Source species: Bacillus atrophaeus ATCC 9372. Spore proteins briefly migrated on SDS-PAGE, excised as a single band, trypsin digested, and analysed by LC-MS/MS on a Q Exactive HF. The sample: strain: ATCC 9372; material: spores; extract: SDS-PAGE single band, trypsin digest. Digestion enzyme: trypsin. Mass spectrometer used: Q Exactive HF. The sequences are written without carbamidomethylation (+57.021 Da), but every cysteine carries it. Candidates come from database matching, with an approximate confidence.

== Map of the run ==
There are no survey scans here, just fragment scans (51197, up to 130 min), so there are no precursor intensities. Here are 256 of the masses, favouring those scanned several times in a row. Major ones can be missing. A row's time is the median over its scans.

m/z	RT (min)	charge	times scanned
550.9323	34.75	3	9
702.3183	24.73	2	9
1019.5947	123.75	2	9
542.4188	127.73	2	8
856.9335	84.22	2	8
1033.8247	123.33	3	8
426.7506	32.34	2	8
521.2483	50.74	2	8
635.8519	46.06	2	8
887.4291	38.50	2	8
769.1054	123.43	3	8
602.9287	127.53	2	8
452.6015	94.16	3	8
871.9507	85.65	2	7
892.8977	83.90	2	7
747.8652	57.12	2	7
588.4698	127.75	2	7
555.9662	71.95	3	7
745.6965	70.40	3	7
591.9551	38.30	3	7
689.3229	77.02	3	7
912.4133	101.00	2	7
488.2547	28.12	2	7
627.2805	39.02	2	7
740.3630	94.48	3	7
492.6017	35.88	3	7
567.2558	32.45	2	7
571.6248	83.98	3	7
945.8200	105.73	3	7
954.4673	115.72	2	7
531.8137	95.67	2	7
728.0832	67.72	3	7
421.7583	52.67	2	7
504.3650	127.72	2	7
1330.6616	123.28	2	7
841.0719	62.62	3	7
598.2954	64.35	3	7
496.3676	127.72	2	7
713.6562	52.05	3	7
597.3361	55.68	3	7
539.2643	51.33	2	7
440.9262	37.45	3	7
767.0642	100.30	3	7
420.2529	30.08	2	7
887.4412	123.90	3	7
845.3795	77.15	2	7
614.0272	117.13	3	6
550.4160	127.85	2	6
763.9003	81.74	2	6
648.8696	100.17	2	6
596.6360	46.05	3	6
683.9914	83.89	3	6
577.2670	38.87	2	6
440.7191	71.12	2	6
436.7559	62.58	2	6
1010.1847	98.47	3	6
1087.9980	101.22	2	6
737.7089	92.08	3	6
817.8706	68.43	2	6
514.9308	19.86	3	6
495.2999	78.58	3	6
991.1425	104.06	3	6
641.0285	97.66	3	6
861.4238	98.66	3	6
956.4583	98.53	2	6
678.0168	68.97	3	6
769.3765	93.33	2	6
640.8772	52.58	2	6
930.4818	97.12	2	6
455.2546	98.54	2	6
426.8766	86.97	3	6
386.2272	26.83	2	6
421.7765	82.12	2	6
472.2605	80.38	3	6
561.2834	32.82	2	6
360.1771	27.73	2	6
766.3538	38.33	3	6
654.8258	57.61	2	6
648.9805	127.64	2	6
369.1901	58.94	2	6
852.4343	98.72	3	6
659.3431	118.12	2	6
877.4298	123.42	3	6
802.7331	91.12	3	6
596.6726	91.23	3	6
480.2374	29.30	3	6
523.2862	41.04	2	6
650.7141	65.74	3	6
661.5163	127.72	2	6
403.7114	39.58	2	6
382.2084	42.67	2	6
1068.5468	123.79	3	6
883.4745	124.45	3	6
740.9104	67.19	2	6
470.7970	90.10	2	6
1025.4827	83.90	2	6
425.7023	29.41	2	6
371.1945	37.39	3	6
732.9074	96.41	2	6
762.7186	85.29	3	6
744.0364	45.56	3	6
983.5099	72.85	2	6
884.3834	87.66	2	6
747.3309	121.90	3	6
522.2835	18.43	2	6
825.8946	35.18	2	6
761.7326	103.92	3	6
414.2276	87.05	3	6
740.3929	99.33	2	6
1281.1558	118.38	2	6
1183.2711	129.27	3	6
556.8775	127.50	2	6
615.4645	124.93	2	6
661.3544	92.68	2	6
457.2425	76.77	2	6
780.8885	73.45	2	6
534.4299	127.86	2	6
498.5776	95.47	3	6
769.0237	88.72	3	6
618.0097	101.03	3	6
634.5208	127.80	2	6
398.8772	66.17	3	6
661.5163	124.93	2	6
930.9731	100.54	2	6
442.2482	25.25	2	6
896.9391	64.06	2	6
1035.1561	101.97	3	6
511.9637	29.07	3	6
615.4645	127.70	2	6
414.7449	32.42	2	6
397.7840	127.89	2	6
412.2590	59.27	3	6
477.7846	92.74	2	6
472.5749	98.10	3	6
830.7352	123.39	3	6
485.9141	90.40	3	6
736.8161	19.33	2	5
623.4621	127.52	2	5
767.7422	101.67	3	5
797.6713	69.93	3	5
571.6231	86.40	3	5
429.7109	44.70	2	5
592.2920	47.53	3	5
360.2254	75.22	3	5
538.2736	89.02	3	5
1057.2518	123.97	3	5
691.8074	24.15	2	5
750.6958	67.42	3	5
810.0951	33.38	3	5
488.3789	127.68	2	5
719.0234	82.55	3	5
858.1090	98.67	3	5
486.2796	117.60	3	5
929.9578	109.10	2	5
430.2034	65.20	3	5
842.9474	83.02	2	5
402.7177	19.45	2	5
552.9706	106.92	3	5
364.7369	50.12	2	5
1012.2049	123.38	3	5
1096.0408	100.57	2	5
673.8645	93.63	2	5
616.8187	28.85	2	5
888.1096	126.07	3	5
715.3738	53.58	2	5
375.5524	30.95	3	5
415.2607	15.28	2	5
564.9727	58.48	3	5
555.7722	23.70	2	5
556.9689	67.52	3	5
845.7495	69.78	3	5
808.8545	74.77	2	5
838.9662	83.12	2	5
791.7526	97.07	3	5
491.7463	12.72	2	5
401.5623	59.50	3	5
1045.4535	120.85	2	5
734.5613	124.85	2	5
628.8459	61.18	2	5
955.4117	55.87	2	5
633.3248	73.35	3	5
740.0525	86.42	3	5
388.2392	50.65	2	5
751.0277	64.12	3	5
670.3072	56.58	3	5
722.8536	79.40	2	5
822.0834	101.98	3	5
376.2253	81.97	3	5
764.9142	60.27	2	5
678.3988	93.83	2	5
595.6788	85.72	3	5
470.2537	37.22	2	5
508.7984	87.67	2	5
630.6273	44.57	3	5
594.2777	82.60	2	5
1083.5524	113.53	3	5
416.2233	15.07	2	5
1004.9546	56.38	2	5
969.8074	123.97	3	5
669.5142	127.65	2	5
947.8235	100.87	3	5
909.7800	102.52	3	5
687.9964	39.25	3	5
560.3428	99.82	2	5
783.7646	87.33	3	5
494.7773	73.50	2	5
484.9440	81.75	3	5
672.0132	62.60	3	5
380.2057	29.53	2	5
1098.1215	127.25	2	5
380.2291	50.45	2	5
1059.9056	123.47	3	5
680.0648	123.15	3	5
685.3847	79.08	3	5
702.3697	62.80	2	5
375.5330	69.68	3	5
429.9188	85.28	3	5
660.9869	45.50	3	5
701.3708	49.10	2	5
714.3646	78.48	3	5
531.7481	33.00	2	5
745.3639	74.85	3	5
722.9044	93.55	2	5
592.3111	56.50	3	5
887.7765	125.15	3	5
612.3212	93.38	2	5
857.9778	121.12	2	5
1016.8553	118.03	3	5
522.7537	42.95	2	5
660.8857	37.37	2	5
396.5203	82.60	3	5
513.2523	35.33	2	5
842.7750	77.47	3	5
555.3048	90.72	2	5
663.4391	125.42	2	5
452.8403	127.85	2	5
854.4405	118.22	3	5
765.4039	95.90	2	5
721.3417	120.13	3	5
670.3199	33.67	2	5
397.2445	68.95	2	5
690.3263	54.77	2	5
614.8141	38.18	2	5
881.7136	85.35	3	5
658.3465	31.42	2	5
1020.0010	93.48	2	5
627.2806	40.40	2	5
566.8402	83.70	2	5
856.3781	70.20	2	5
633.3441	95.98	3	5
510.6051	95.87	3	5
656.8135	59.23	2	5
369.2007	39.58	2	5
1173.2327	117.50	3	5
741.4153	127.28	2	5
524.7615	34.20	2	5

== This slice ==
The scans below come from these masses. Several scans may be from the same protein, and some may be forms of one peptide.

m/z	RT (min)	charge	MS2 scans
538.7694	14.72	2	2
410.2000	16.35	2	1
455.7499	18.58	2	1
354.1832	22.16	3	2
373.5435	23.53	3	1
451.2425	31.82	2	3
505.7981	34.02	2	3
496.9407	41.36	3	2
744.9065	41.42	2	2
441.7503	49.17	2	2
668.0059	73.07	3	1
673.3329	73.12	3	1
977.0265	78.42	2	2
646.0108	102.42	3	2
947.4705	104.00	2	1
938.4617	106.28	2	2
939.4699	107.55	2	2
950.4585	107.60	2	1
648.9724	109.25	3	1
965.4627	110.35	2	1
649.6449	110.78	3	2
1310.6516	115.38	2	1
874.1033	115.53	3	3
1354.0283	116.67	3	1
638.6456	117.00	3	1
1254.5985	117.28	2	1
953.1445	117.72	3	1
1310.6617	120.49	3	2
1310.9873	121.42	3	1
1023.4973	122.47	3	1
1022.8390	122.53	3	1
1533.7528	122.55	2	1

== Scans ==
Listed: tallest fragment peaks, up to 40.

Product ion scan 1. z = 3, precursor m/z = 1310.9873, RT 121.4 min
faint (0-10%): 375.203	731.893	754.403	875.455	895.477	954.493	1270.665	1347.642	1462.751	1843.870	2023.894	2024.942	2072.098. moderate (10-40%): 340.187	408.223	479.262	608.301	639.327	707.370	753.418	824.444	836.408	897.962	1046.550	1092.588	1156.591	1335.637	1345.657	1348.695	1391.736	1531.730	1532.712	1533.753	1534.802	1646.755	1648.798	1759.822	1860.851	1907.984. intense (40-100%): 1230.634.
Possible peptides:
- GLEPIEPKEDLGIAANFLYTLN[Deamidated]GEDPSPIEVEAFNK (0.95)
Source protein: Citrate synthase (BATR1942_12355, A0ABM5LZZ4)
Ion assignments:
408.223  y3
479.262  y4
608.301  y5
707.370  y6
836.408  y7
1046.550  y9
1230.634  y11
1345.657  y12
1531.730  y14
1646.755  y15
1759.822  y16
1860.851  y17
639.327  b6
1391.736  b13
1462.751  b14
731.893  b14++
824.444  b16++
897.962  b17++
1907.984  b18
954.493  b18++
1843.870  y17-NH3
340.187  int LEP
375.203  int NFL

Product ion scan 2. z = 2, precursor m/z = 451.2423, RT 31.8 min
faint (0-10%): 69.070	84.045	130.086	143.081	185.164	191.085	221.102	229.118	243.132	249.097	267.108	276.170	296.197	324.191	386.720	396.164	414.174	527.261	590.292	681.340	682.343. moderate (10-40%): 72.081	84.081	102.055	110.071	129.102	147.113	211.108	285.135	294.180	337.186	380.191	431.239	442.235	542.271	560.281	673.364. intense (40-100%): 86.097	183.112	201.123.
Possible peptides:
- EVIEHFK (0.99)
Source protein: Citrate synthase (BATR1942_12355, A0ABM5LZZ4)
Ion assignments:
147.113  y1
294.180  y2
431.239  y3
560.281  y4
673.364  y5
337.186  y5++
386.720  y6++
229.118  b2
129.102  y1-H2O
130.086  y1-NH3
276.170  y2-H2O
542.271  y4-H2O
211.108  b2-H2O
324.191  b3-H2O
590.292  b5-H2O
102.055  a1
201.123  a2
442.235  p-H2O++
243.132  int IE
249.097  int EH-H2O
267.108  int EH
285.135  int HF
380.191  int IEH
396.164  int EHF-H2O
414.174  int EHF
527.261  int IEHF
72.081  imm(V)
84.045  imm(E-H2O)
84.081  imm(K-NH3)
86.097  imm(L/I)
110.071  imm(H)

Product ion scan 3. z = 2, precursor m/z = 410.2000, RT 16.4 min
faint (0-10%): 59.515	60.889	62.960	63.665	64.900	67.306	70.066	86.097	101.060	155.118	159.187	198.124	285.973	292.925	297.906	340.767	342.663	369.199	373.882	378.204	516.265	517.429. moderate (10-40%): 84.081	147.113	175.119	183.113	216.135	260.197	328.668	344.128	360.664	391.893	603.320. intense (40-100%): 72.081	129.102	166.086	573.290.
Possible peptides:
- VM[Oxidation]GFGHR (0.99)
Source protein: Citrate synthase (BATR1942_12355, A0ABM5LZZ4)
Ion assignments:
175.119  y1
369.199  y3
516.265  y4
573.290  y5
360.664  y6++
328.668  y6-CH4SO++
183.113  b2-CH4SO
72.081  imm(V)

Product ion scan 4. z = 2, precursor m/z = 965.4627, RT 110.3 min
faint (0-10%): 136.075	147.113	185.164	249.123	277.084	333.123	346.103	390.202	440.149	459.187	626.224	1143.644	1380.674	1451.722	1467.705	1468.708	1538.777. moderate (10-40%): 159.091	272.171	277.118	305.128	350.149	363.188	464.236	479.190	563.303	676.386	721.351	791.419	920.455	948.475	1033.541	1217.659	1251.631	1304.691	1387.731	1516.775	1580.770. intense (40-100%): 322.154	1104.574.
Possible peptides:
- WYEM[Oxidation]SIAIEDIVTSEK (0.99)
Source protein: Citrate synthase (BATR1942_12355, A0ABM5LZZ4)
Ion assignments:
147.113  y1
363.188  y3
464.236  y4
563.303  y5
676.386  y6
791.419  y7
920.455  y8
1033.541  y9
1104.574  y10
1217.659  y11
1304.691  y12
1451.722  y13
1580.770  y14
350.149  b2
479.190  b3
626.224  b4
1387.731  y13-CH4SO
1516.775  y14-CH4SO
322.154  a2
277.084  int EM[Oxidation]
440.149  int YEM[Oxidation]
136.075  imm(Y)
159.091  imm(W)

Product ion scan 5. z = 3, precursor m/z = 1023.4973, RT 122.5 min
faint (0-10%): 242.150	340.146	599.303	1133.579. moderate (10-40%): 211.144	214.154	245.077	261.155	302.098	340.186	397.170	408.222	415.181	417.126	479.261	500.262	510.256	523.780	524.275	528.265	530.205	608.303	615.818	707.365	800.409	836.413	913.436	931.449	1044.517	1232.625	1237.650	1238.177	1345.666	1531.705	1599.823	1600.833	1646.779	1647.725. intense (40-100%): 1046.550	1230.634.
Possible peptides:
- EDLGIAANFLYTLN[Deamidated]GEDPSPIEVEAFNK at M+1 (0.90)
Source protein: Citrate synthase (BATR1942_12355, A0ABM5LZZ4)
Ion assignments:
261.155  y2
408.222  y3
479.261  y4
608.303  y5
707.365  y6
836.413  y7
1046.550  y9
523.780  y9++
1133.579  y10
1230.634  y11
615.818  y11++
1345.666  y12
1531.705  y14
245.077  b2
415.181  b4
528.265  b5
599.303  b6
931.449  b9
340.146  b3-H2O
397.170  b4-H2O
510.256  b5-H2O
913.436  b9-H2O
211.144  int PI
242.150  int GIA
302.098  int N[Deamidated]GE
340.186  int PIE
417.126  int N[Deamidated]GED

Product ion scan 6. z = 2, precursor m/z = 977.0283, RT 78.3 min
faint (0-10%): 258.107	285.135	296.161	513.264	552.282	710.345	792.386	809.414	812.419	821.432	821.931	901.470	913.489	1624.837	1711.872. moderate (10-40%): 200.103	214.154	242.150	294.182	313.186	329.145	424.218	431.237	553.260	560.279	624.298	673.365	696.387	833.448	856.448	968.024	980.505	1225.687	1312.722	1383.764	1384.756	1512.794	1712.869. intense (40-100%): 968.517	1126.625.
Against scan 2, the neutral mass is about 1051.57 Da heavier. Recurring here: that scan's y2, y3, y4 and y5.
Possible peptides:
- QLAQEASVPKEVIEHFK (0.99)
Source protein: Citrate synthase (BATR1942_12355, A0ABM5LZZ4)
Ion assignments:
294.182  y2
431.237  y3
560.279  y4
673.365  y5
901.470  y7
1126.625  y9
1225.687  y10
1312.722  y11
1383.764  y12
1512.794  y13
1711.872  y15
856.448  y15++
242.150  b2
313.186  b3
812.419  y14-NH3++
296.161  b3-NH3
424.218  b4-NH3
552.282  b5-H2O
553.260  b5-NH3
624.298  b6-NH3
710.345  b7-H2O
809.414  b8-H2O
821.432  b15-H2O++
821.931  b15-NH3++
214.154  a2
968.024  p-H2O++
968.517  p-NH3++
200.103  int AQ
258.107  int QE
285.135  int HF
329.145  int AQE
696.387  int PKEVIE
1384.756  y12 M+1
1712.869  y15 M+1

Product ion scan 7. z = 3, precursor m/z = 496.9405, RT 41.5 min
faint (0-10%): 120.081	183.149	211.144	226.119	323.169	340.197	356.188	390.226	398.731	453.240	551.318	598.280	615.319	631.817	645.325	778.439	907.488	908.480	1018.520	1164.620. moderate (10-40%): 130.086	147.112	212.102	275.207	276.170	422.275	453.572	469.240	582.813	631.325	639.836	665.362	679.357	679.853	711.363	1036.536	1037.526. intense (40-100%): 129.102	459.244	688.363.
Possible peptides:
- LPNKEELNEFKK (0.99)
Source protein: Citrate synthase (BATR1942_12355, A0ABM5LZZ4)
Ion assignments:
147.112  y1
275.207  y2
422.275  y3
551.318  y4
665.362  y5
778.439  y6
907.488  y7
1036.536  y8
1164.620  y9
582.813  y9++
639.836  y10++
688.363  y11++
459.244  y11+++
211.144  b2
711.363  b6
356.188  b6++
129.102  y1-H2O
130.086  y1-NH3
1018.520  y8-H2O
631.325  y10-NH3++
679.357  y11-H2O++
679.853  y11-NH3++
183.149  a2
212.102  int PN
276.170  int FK
340.197  int PNK
469.240  int PNKE
598.280  int PNKEE
120.081  imm(F)

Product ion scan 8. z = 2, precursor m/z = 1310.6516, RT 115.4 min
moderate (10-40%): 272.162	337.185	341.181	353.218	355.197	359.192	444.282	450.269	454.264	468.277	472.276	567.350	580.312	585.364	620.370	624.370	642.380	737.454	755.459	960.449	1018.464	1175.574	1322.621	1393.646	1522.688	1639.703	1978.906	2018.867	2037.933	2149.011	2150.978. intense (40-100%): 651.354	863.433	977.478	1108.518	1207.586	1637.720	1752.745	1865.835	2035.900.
Possible peptides:
- TAVSLLGLLDDEADVMNPDANYRK (0.99)
Source protein: Citrate synthase (BATR1942_12355, A0ABM5LZZ4)
Ion assignments:
580.312  y4
651.354  y5
863.433  y7
977.478  y8
1108.518  y9
1207.586  y10
1322.621  y11
1393.646  y12
1522.688  y13
1637.720  y14
1752.745  y15
1865.835  y16
1978.906  y17
1018.464  y18++
2149.011  y19
272.162  b3
359.192  b4
472.276  b5
585.364  b6
642.380  b7
755.459  b8
960.449  y8-NH3
341.181  b4-H2O
454.264  b5-H2O
567.350  b6-H2O
624.370  b7-H2O
737.454  b8-H2O
444.282  a5

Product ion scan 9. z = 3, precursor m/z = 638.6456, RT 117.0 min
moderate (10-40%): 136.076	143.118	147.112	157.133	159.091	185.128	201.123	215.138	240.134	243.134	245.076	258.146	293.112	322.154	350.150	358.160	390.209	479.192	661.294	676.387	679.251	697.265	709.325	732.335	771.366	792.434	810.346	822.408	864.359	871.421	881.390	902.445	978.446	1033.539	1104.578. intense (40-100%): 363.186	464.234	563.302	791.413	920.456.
Relative to scan 4, this peptide measures about 16.00 Da lighter. The peaks in common include scan 4's y3, y4, y5, y6, y7, y8, y9 and y10.
Possible peptides:
- WYEMSIAIEDIVTSEK (0.99)
Source protein: Citrate synthase (BATR1942_12355, A0ABM5LZZ4)
Ion assignments:
147.112  y1
363.186  y3
464.234  y4
563.302  y5
676.387  y6
791.413  y7
920.456  y8
1033.539  y9
1104.578  y10
350.150  b2
479.192  b3
697.265  b5
810.346  b6
881.390  b7
258.146  y2-H2O
902.445  y8-H2O
679.251  b5-H2O
322.154  a2
157.133  int IA-CO
185.128  int IA
201.123  int SI
215.138  int IE-CO
243.134  int IE
245.076  int ED
293.112  int YE
358.160  int IED
136.076  imm(Y)
159.091  imm(W)

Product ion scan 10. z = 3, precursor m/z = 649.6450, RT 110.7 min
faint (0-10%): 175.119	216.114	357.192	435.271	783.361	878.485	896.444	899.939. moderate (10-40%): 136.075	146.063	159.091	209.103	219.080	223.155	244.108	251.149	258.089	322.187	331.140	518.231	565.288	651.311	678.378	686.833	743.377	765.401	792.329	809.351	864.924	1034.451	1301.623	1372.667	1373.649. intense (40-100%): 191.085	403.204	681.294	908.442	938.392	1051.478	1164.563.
Possible peptides:
- MSGWLAHILEQYDNNR (0.99)
Source protein: Citrate synthase (BATR1942_12355, A0ABM5LZZ4)
Ion assignments:
175.119  y1
403.204  y3
518.231  y4
681.294  y5
809.351  y6
938.392  y7
1051.478  y8
1164.563  y9
1301.623  y10
651.311  y10++
1372.667  y11
686.833  y11++
743.377  y12++
864.924  y14++
908.442  y15++
219.080  b2
783.361  b7
896.444  b8
792.329  y6-NH3
1034.451  y8-NH3
258.089  b3-H2O
191.085  a2
209.103  int AH
216.114  int GW-CO
223.155  int HI-CO
244.108  int GW
251.149  int HI
322.187  int LAH
331.140  int SGW
357.192  int GWL
435.271  int LAHI
136.075  imm(Y)
159.091  imm(W)

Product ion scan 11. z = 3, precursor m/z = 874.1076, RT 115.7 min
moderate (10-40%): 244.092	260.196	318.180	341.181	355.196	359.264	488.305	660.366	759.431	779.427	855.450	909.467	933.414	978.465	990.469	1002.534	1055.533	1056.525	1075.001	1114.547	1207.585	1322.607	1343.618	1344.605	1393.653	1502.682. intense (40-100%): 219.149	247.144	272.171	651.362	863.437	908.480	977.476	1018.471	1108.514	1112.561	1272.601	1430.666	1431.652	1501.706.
The same neutral mass as scan 8, in a different charge state and at about the same time. Recurring here: that scan's y5, y7, y8, y9, y10, y11, y12 and y18++.
Possible peptides:
- TAVSLLGLLDDEADVMNPDANYRK (0.90)
Source protein: Citrate synthase (BATR1942_12355, A0ABM5LZZ4)
Ion assignments:
651.362  y5
863.437  y7
977.476  y8
1108.514  y9
1207.585  y10
1322.607  y11
1393.653  y12
933.414  y16++
1018.471  y18++
1075.001  y19++
341.181  b4-H2O

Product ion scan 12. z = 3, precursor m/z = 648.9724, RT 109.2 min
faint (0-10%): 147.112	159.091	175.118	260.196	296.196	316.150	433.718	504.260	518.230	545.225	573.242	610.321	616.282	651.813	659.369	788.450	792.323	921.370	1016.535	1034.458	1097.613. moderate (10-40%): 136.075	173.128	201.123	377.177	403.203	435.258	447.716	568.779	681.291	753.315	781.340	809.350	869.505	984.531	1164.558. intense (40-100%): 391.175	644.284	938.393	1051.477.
Against scan 10, this peptide measures about 2.02 Da lighter. Shared peaks include that scan's y1, y3, y4, y5, y6, y7, y8 and y9. Shifted by that mass: that scan's b7 to 781.340.
Possible peptides:
- M[Oxidation]S[Dehydrated]GWLAHILEQYDNNR (0.75)
- MS[Dehydrated]GW[Oxidation]LAHILEQYDNNR (0.05)
The peaks do not settle the modification site.
Source protein: Citrate synthase (BATR1942_12355, A0ABM5LZZ4)
Ion assignments for the leading candidate:
175.118  y1
403.203  y3
518.230  y4
681.291  y5
809.350  y6
938.393  y7
1051.477  y8
1164.558  y9
573.242  b5
644.284  b6
781.340  b7
391.175  b7++
447.716  b8++
504.260  b9++
568.779  b10++
792.323  y6-NH3
921.370  y7-NH3
1034.458  y8-NH3
136.075  imm(Y)
159.091  imm(W)

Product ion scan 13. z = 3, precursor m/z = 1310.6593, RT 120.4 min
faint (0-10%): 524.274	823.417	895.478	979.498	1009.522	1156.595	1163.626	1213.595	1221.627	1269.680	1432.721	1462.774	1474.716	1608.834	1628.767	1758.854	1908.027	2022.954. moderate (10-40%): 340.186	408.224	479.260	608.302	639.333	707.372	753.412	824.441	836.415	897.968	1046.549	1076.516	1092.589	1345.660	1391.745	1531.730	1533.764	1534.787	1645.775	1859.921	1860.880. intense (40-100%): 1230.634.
Compared with scan 1, this peptide measures about 0.98 Da lighter. Recurring here: scan 1's y4, y5, y6, y7, y9, y11, y12 and y14. Moved by the same mass: scan 1's y15 to 1645.775, y16 to 1758.854.
Possible peptides:
- GLEPIEPKEDLGIAANFLYTLNGEDPSPIEVEAFNK (0.99)
Source protein: Citrate synthase (BATR1942_12355, A0ABM5LZZ4)
Ion assignments:
408.224  y3
479.260  y4
608.302  y5
707.372  y6
836.415  y7
1046.549  y9
1230.634  y11
1345.660  y12
1474.716  y13
1531.730  y14
1645.775  y15
1758.854  y16
1859.921  y17
2022.954  y18
1533.764  y28++
639.333  b6
1221.627  b11
1391.745  b13
1462.774  b14
824.441  b16++
897.968  b17++
1908.027  b18
1213.595  y11-NH3
1628.767  y15-NH3
340.186  int LEP
524.274  int PSPIE

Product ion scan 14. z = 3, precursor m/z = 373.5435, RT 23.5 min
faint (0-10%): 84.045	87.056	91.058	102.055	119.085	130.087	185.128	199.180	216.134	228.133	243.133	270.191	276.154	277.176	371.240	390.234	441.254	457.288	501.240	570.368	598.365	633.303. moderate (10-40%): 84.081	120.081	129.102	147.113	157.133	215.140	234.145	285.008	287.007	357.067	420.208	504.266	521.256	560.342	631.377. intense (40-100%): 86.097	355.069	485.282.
Possible peptides:
- RLTNLTGESK (0.99)
Source protein: Citrate synthase (BATR1942_12355, A0ABM5LZZ4)
Ion assignments:
147.113  y1
234.145  y2
420.208  y4
521.256  y5
270.191  b2
371.240  b3
485.282  b4
598.365  b5
129.102  y1-H2O
130.087  y1-NH3
216.134  y2-H2O
457.288  a4
570.368  a5
215.140  int LT
228.133  int NL
84.045  imm(E-H2O)
84.081  imm(K-NH3)
86.097  imm(L/I)
87.056  imm(N)
102.055  imm(E)

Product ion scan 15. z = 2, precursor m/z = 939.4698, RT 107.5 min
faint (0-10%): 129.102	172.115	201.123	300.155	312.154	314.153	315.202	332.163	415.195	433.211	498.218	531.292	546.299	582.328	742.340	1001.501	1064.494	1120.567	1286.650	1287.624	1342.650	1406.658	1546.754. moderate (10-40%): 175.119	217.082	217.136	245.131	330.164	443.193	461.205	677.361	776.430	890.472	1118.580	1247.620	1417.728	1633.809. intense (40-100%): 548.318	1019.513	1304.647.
Possible peptides:
- MLSEIGEVENVEPYIR (0.99)
Source protein: Citrate synthase (BATR1942_12355, A0ABM5LZZ4)
Ion assignments:
175.119  y1
548.318  y4
677.361  y5
776.430  y6
890.472  y7
1019.513  y8
1118.580  y9
1247.620  y10
1304.647  y11
1417.728  y12
1633.809  y14
245.131  b2
332.163  b3
461.205  b4
531.292  y4-NH3
1001.501  y8-H2O
1287.624  y11-NH3
314.153  b3-H2O
443.193  b4-H2O
742.340  b7-H2O
217.136  a2
433.211  a4
201.123  int LS
217.082  int SE
300.155  int EIG
312.154  int LSE-H2O
330.164  int LSE

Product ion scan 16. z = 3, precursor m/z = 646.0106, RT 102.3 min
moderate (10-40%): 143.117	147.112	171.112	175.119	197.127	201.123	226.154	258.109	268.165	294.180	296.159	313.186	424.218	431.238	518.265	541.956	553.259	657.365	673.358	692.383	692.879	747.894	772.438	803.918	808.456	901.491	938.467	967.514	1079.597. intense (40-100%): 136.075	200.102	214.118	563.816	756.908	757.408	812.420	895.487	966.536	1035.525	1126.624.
Against scan 6, the neutral mass is about 17.03 Da lighter. The peaks in common include that scan's y2, y3, y5 and y9. Moved by the same mass: that scan's b3 to 296.159.
Possible peptides:
- [Gln->pyro-Glu]-QLAQEASVPKEVIEHFK (0.99)
Source protein: Citrate synthase (BATR1942_12355, A0ABM5LZZ4)
Ion assignments:
147.112  y1
294.180  y2
431.238  y3
673.358  y5
772.438  y6
1126.624  y9
563.816  y9++
692.383  y12++
756.908  y13++
296.159  b3
424.218  b4
553.259  b5
747.894  y13-H2O++
812.420  y14-NH3++
197.127  a2
268.165  a3
200.102  int AQ
226.154  int PK
258.109  int QE
313.186  int LAQ
692.879  y12++ M+1
757.408  y13++ M+1

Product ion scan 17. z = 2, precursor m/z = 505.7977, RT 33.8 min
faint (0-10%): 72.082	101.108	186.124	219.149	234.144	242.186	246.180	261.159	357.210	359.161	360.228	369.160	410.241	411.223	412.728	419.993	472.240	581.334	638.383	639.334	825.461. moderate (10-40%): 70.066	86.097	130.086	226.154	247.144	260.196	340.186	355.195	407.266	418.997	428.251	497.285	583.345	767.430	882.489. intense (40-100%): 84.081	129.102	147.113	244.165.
Possible peptides:
- KGLEPIEPK (0.99)
Source protein: Citrate synthase (BATR1942_12355, A0ABM5LZZ4)
Ion assignments:
147.113  y1
244.165  y2
583.345  y5
825.461  y7
882.489  y8
186.124  b2
428.251  b4
638.383  b6
767.430  b7
129.102  y1-H2O
130.086  y1-NH3
226.154  y2-H2O
355.195  y3-H2O
410.241  b4-H2O
411.223  b4-NH3
101.108  a1
497.285  p-NH3++
340.186  int LEP
70.066  imm(P)
84.081  imm(K-NH3)
86.097  imm(L/I)

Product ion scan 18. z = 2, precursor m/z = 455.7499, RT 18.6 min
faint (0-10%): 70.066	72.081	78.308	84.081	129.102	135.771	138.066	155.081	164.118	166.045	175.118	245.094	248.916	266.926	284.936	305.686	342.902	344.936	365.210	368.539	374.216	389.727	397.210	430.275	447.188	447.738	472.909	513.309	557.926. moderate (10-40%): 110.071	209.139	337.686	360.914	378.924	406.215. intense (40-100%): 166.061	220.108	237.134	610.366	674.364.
Possible peptides:
- VHPM[Oxidation]AALR (0.95)
Source protein: Citrate synthase (BATR1942_12355, A0ABM5LZZ4)
Ion assignments:
175.118  y1
430.275  y4
674.364  y6
337.686  y6++
406.215  y7++
237.134  b2
513.309  y5-CH4SO
610.366  y6-CH4SO
305.686  y6-CH4SO++
374.216  y7-CH4SO++
209.139  a2
245.094  int PM[Oxidation]
70.066  imm(P)
72.081  imm(V)
110.071  imm(H)

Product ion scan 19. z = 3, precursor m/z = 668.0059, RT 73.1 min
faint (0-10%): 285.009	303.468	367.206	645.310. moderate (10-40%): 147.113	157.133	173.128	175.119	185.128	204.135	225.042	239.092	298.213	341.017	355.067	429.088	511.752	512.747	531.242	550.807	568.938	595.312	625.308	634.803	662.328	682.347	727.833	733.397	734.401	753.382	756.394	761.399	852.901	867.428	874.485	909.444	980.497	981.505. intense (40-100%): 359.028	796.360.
Possible peptides:
- ALILHADHELNASTFTAR + a sodium ion in place of a proton (+21.982 Da) (site open) (0.90)
Source protein: Citrate synthase (BATR1942_12355, A0ABM5LZZ4)
Ion assignments:
175.119  y1
595.312  y5
682.347  y6
753.382  y7
867.428  y8
980.497  y9
727.833  y13++
796.360  y14++
852.901  y15++
568.938  y15+++
909.444  y16++
185.128  b2
298.213  b3
756.394  b7
511.752  b9++
625.308  b11++
157.133  a2
662.328  p-NH3+++
981.505  y9 M+1

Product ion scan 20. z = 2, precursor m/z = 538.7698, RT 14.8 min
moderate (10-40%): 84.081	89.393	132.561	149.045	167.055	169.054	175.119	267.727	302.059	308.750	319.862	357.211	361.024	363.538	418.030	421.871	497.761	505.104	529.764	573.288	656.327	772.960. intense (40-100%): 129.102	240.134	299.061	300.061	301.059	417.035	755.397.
Possible peptides:
- EKVM[Oxidation]GFGHR (0.90)
Source protein: Citrate synthase (BATR1942_12355, A0ABM5LZZ4)
Ion assignments:
175.119  y1
573.288  y5
357.211  b3
656.327  y6-CH4SO
755.397  y7-CH4SO
240.134  b2-H2O
529.764  p-H2O++
84.081  imm(K-NH3)

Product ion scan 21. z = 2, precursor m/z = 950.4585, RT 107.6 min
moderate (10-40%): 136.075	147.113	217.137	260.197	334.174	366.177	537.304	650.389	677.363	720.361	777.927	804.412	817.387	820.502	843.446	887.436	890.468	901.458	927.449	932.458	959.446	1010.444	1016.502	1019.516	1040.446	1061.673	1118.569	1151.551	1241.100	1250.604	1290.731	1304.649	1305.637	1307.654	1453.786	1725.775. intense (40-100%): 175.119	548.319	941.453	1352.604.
Possible peptides:
- MLSEIGEVENVEPYIR with a sodium ion in place of a proton (+21.982 Da); the site is not settled (0.40)
Source protein: Citrate synthase (BATR1942_12355, A0ABM5LZZ4), if the peptide is right
Ion assignments:
175.119  y1
548.319  y4
677.363  y5
890.468  y7
1019.516  y8
1118.569  y9
1304.649  y11
1010.444  b9
1352.604  b12
1725.775  b15
217.137  a2
941.453  p-H2O++
136.075  imm(Y)

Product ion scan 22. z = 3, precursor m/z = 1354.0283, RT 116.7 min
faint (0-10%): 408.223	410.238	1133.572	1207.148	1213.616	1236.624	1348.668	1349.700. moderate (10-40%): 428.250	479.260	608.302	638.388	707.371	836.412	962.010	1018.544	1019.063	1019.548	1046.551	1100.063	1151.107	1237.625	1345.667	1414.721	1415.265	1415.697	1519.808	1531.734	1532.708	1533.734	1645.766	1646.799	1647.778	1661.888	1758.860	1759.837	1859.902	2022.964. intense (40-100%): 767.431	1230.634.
Possible peptides:
- KGLEPIEPKEDLGIAANFLYTLNGEDPSPIEVEAFNK at M+2 (0.99)
Source protein: Citrate synthase (BATR1942_12355, A0ABM5LZZ4)
Ion assignments:
408.223  y3
479.260  y4
608.302  y5
707.371  y6
836.412  y7
1046.551  y9
1133.572  y10
1230.634  y11
1345.667  y12
1531.734  y14
1645.766  y15
1758.860  y16
1859.902  y17
2022.964  y18
1533.734  y28++
428.250  b4
638.388  b6
767.431  b7
1236.624  b11
1519.808  b14
1661.888  b16
962.010  b18++
1018.544  b19++
1207.148  b22++
1414.721  b26++
1213.616  y11-NH3
410.238  b4-H2O
1348.668  b25-NH3++
1237.625  b11 M+1

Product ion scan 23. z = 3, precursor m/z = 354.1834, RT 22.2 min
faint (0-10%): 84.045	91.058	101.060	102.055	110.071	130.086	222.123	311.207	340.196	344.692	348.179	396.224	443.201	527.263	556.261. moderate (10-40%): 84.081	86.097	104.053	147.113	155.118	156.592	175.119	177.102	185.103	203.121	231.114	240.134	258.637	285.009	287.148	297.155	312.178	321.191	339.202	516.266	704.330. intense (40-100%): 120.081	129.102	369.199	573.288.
Relative to scan 3, this peptide measures about 241.14 Da heavier. Recurring here: that scan's y1, y3, y4 and y5.
Possible peptides:
- EKVMGFGHR (0.99)
Source protein: Citrate synthase (BATR1942_12355, A0ABM5LZZ4)
Ion assignments:
175.119  y1
312.178  y2
156.592  y2++
369.199  y3
185.103  y3++
516.266  y4
258.637  y4++
573.288  y5
287.148  y5++
704.330  y6
556.261  y5-NH3
240.134  b2-H2O
339.202  b3-H2O
527.263  b5-H2O
102.055  a1
348.179  p-H2O+++
203.121  int VM-CO
231.114  int VM
84.045  imm(E-H2O)
84.081  imm(K-NH3)
104.053  imm(M)
110.071  imm(H)
120.081  imm(F)

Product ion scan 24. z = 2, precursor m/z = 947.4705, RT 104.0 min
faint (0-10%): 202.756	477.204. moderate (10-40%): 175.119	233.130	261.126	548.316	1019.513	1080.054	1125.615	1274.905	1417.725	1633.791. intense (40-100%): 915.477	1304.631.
Compared with scan 15, the neutral mass is about 16.00 Da heavier. Shared peaks include scan 15's y1, y4, y8, y11, y12 and y14. Moved by the same mass: that scan's b2 to 261.126, b4 to 477.204.
Possible peptides:
- M[Oxidation]LSEIGEVENVEPYIR (0.90)
Source protein: Citrate synthase (BATR1942_12355, A0ABM5LZZ4)
Ion assignments:
175.119  y1
548.316  y4
1019.513  y8
1304.631  y11
1417.725  y12
1633.791  y14
261.126  b2
477.204  b4
233.130  a2

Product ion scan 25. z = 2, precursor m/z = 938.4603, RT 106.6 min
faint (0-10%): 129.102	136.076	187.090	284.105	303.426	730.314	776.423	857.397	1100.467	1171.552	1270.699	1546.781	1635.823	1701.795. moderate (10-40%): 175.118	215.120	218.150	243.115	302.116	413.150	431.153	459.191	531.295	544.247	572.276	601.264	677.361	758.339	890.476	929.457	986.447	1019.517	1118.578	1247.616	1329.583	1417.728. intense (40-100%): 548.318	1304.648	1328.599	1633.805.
Possible peptides: no confident match

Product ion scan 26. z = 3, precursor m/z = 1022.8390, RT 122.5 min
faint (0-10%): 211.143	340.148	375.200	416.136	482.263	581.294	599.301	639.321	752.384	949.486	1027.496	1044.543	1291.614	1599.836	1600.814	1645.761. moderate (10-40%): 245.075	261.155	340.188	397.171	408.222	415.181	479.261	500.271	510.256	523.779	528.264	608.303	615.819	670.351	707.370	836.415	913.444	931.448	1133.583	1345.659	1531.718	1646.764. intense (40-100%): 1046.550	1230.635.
Against scan 13, this peptide measures about 863.46 Da lighter. The peaks in common include that scan's y5, y6, y7, y9, y11, y12, y14 and y15. Shifted by that mass: scan 13's b14 to 599.301 (b6 here), b18 to 1044.543 (b10 here).
Possible peptides:
- EDLGIAANFLYTLNGEDPSPIEVEAFNK (0.99)
Source protein: Citrate synthase (BATR1942_12355, A0ABM5LZZ4)
Ion assignments:
261.155  y2
408.222  y3
479.261  y4
608.303  y5
707.370  y6
836.415  y7
949.486  y8
1046.550  y9
523.779  y9++
1133.583  y10
1230.635  y11
615.819  y11++
1345.659  y12
1531.718  y14
1645.761  y15
245.075  b2
415.181  b4
528.264  b5
599.301  b6
931.448  b9
1044.543  b10
340.148  b3-H2O
397.171  b4-H2O
510.256  b5-H2O
581.294  b6-H2O
913.444  b9-H2O
1027.496  b10-NH3
1291.614  b12-NH3
500.271  a5
211.143  int PI
340.188  int PIE
375.200  int NFL
1646.764  y15 M+1

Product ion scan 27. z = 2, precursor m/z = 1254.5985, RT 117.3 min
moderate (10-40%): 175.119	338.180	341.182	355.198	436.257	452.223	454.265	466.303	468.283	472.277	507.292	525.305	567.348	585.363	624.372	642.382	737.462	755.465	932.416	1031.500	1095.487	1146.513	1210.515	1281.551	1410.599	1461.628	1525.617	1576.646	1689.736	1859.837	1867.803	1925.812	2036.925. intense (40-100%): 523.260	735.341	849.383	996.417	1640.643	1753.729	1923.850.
Against scan 8, this peptide measures about 112.11 Da lighter. Shared peaks include scan 8's b5, b6, b7 and b8. Shifted by that mass: scan 8's y9 to 996.417 (y8 here), y10 to 1095.487 (y9 here), y11 to 1210.515 (y10 here), y12 to 1281.551 (y11 here), y13 to 1410.599 (y12 here).
Possible peptides:
- TAVSLLGLLDDEADVM[Oxidation]NPDANYR (0.99)
Source protein: Citrate synthase (BATR1942_12355, A0ABM5LZZ4)
Ion assignments:
175.119  y1
338.180  y2
452.223  y3
523.260  y4
735.341  y6
849.383  y7
996.417  y8
1095.487  y9
1210.515  y10
1281.551  y11
1410.599  y12
1525.617  y13
1640.643  y14
1753.729  y15
1923.850  y17
2036.925  y18
472.277  b5
585.363  b6
642.382  b7
755.465  b8
932.416  y8-CH4SO
1146.513  y10-CH4SO
1461.628  y13-CH4SO
1576.646  y14-CH4SO
1689.736  y15-CH4SO
1859.837  y17-CH4SO
341.182  b4-H2O
454.265  b5-H2O
567.348  b6-H2O
624.372  b7-H2O
737.462  b8-H2O

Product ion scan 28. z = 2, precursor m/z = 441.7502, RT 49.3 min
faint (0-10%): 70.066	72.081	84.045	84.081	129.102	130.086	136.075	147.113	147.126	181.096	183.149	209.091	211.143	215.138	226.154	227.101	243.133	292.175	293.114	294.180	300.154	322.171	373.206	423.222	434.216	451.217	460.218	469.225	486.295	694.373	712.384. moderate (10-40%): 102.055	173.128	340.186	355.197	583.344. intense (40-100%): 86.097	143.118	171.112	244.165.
Relative to scan 17, this peptide measures about 128.10 Da lighter. Recurring here: that scan's y1, y2 and y5. Shifted by that mass: that scan's b4 to 300.154 (b3 here).
Possible peptides:
- GLEPIEPK (0.99)
Source protein: Citrate synthase (BATR1942_12355, A0ABM5LZZ4)
Ion assignments:
147.113  y1
244.165  y2
373.206  y3
486.295  y4
583.344  y5
292.175  y5++
712.384  y6
171.112  b2
300.154  b3
129.102  y1-H2O
130.086  y1-NH3
226.154  y2-H2O
355.197  y3-H2O
694.373  y6-H2O
143.118  a2
183.149  int PI-CO
209.091  int EP-H2O
211.143  int PI
215.138  int LE-CO
227.101  int EP
243.133  int LE
340.186  int LEP
469.225  int EPIE
70.066  imm(P)
84.045  imm(E-H2O)
84.081  imm(K-NH3)
86.097  imm(L/I)
102.055  imm(E)

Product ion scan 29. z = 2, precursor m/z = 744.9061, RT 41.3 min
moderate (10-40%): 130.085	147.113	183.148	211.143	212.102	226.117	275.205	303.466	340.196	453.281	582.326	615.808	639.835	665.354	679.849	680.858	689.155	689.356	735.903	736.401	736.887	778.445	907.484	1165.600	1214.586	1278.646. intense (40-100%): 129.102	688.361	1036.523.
The same neutral mass as scan 7, in a different charge state and at about the same time. The peaks in common include scan 7's y1, y2, y5, y6, y7, y8, y10++ and y11++.
Possible peptides:
- LPNKEELNEFKK (0.99)
Source protein: Citrate synthase (BATR1942_12355, A0ABM5LZZ4)
Ion assignments:
147.113  y1
275.205  y2
665.354  y5
778.445  y6
907.484  y7
1036.523  y8
1278.646  y10
639.835  y10++
688.361  y11++
211.143  b2
453.281  b4
582.326  b5
1214.586  b10
129.102  y1-H2O
130.085  y1-NH3
679.849  y11-NH3++
183.148  a2
735.903  p-H2O++
736.401  p-NH3++
212.102  int PN
340.196  int PNK

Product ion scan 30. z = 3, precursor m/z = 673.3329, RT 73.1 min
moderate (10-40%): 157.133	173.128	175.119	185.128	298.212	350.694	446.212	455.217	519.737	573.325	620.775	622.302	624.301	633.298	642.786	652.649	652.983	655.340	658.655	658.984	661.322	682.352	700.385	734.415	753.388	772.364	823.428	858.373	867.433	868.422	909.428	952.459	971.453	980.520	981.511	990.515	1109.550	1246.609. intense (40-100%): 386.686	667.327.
Compared with scan 19, the neutral mass is about 15.98 Da heavier. Shared peaks include that scan's b2, b3, y1, y6, y7 and y8. Shifted by that mass, divided by the ion's charge: scan 19's b7 to 772.364, b9++ to 519.737, b11++ to 633.298.
Possible peptides:
- ALILHADHELNASTFTAR + a potassium ion in place of a proton (+37.956 Da) (site open) (0.90)
Source protein: Citrate synthase (BATR1942_12355, A0ABM5LZZ4)
Ion assignments:
175.119  y1
682.352  y6
753.388  y7
867.433  y8
980.520  y9
1109.550  y10
1246.609  y11
185.128  b2
298.212  b3
772.364  b7
386.686  b7++
909.428  b8
455.217  b8++
519.737  b9++
633.298  b11++
446.212  b8-H2O++
624.301  b11-H2O++
157.133  a2
667.327  p-H2O+++

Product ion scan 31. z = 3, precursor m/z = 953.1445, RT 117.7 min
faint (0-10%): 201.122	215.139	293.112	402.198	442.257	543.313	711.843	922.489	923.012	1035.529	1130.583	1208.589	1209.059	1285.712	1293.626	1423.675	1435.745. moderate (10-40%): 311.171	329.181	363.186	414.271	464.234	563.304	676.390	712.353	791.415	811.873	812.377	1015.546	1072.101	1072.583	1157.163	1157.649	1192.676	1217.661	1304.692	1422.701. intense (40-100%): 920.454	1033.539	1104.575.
Relative to scan 9, the neutral mass is about 943.50 Da heavier. The peaks in common include scan 9's y3, y4, y5, y6, y7, y8, y9 and y10.
Possible peptides:
- LTNLTGESKWYEMSIAIEDIVTSEK (0.99)
Source protein: Citrate synthase (BATR1942_12355, A0ABM5LZZ4)
Ion assignments:
363.186  y3
464.234  y4
563.304  y5
676.390  y6
791.415  y7
920.454  y8
1033.539  y9
1104.575  y10
1217.661  y11
1304.692  y12
1208.589  y21++
215.139  b2
329.181  b3
543.313  b5
1130.583  b10
711.843  b12++
311.171  b3-H2O
712.353  b7-NH3
811.873  b14-H2O++
812.377  b14-NH3++
201.122  int SI
293.112  int YE
402.198  int GESK

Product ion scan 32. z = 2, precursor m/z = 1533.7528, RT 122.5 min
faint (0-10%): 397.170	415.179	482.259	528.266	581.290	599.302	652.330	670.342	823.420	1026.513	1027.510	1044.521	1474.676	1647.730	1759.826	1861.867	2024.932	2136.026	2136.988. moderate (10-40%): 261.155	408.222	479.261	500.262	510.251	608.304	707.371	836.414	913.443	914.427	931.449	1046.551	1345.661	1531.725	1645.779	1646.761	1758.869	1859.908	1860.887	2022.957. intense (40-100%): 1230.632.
Same neutral mass as scan 26, in a different charge state and at about the same time. Shared peaks include scan 26's y5, y6, y7, y9, y11, y12, y14 and y15.
Possible peptides:
- EDLGIAANFLYTLNGEDPSPIEVEAFNK (0.99)
Source protein: Citrate synthase (BATR1942_12355, A0ABM5LZZ4)
Ion assignments:
261.155  y2
408.222  y3
479.261  y4
608.304  y5
707.371  y6
836.414  y7
1046.551  y9
1230.632  y11
1345.661  y12
1531.725  y14
1645.779  y15
1758.869  y16
1859.908  y17
2022.957  y18
2136.026  y19
415.179  b4
528.266  b5
599.302  b6
670.342  b7
931.449  b9
1044.521  b10
397.170  b4-H2O
510.251  b5-H2O
581.290  b6-H2O
652.330  b7-H2O
913.443  b9-H2O
914.427  b9-NH3
1026.513  b10-H2O
1027.510  b10-NH3

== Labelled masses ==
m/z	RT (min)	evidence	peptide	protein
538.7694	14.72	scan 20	EKVM[Oxidation]GFGHR	Citrate synthase (A0ABM5LZZ4)
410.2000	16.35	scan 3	VM[Oxidation]GFGHR	Citrate synthase (A0ABM5LZZ4)
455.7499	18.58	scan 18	VHPM[Oxidation]AALR	Citrate synthase (A0ABM5LZZ4)
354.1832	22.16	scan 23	EKVMGFGHR	Citrate synthase (A0ABM5LZZ4)
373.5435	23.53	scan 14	RLTNLTGESK	Citrate synthase (A0ABM5LZZ4)
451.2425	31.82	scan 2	EVIEHFK	Citrate synthase (A0ABM5LZZ4)
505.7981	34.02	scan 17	KGLEPIEPK	Citrate synthase (A0ABM5LZZ4)
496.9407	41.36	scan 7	LPNKEELNEFKK	Citrate synthase (A0ABM5LZZ4)
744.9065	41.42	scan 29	LPNKEELNEFKK	Citrate synthase (A0ABM5LZZ4)
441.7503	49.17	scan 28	GLEPIEPK	Citrate synthase (A0ABM5LZZ4)
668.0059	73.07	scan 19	ALILHADHELNASTFTAR with a sodium ion in place of a proton (+21.982 Da); the site is not settled	Citrate synthase (A0ABM5LZZ4)
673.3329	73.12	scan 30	ALILHADHELNASTFTAR and a potassium ion in place of a proton (+37.956 Da), position not fixed by the fragments	Citrate synthase (A0ABM5LZZ4)
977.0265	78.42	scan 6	QLAQEASVPKEVIEHFK	Citrate synthase (A0ABM5LZZ4)
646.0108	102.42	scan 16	[Gln->pyro-Glu]-QLAQEASVPKEVIEHFK	Citrate synthase (A0ABM5LZZ4)
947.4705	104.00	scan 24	M[Oxidation]LSEIGEVENVEPYIR	Citrate synthase (A0ABM5LZZ4)
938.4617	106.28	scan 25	no label	-
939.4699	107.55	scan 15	MLSEIGEVENVEPYIR	Citrate synthase (A0ABM5LZZ4)
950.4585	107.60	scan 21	MLSEIGEVENVEPYIR and a sodium ion in place of a proton (+21.982 Da), position not fixed by the fragments (only a guess)	Citrate synthase (A0ABM5LZZ4), if the peptide is right
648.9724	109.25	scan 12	M[Oxidation]S[Dehydrated]GWLAHILEQYDNNR (site uncertain)	Citrate synthase (A0ABM5LZZ4)
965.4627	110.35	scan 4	WYEM[Oxidation]SIAIEDIVTSEK	Citrate synthase (A0ABM5LZZ4)
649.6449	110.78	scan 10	MSGWLAHILEQYDNNR	Citrate synthase (A0ABM5LZZ4)
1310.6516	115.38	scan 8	TAVSLLGLLDDEADVMNPDANYRK	Citrate synthase (A0ABM5LZZ4)
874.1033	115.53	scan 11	TAVSLLGLLDDEADVMNPDANYRK	Citrate synthase (A0ABM5LZZ4)
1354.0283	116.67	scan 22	KGLEPIEPKEDLGIAANFLYTLNGEDPSPIEVEAFNK at M+2	Citrate synthase (A0ABM5LZZ4)
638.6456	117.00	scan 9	WYEMSIAIEDIVTSEK	Citrate synthase (A0ABM5LZZ4)
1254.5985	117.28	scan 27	TAVSLLGLLDDEADVM[Oxidation]NPDANYR	Citrate synthase (A0ABM5LZZ4)
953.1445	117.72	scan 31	LTNLTGESKWYEMSIAIEDIVTSEK	Citrate synthase (A0ABM5LZZ4)
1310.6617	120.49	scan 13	GLEPIEPKEDLGIAANFLYTLNGEDPSPIEVEAFNK	Citrate synthase (A0ABM5LZZ4)
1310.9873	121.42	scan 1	GLEPIEPKEDLGIAANFLYTLN[Deamidated]GEDPSPIEVEAFNK	Citrate synthase (A0ABM5LZZ4)
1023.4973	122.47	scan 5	EDLGIAANFLYTLN[Deamidated]GEDPSPIEVEAFNK at M+1	Citrate synthase (A0ABM5LZZ4)
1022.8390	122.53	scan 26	EDLGIAANFLYTLNGEDPSPIEVEAFNK	Citrate synthase (A0ABM5LZZ4)
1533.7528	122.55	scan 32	EDLGIAANFLYTLNGEDPSPIEVEAFNK	Citrate synthase (A0ABM5LZZ4)

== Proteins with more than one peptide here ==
- Scans 1, 2, 3, 4, 5, 6, 7, 8, 9, 10, 11, 12, 13, 14, 15, 16, 17, 18, 19, 20, 22, 23, 24, 26, 27, 28, 29, 30, 31 and 32: 19 peptides of Citrate synthase (BATR1942_12355, A0ABM5LZZ4). These scans cover residues 53-81, 88-119, 139-193, 228-243, 250-258, 276-301 and 334-349 of its 372 residues. Scan 21 may belong here too.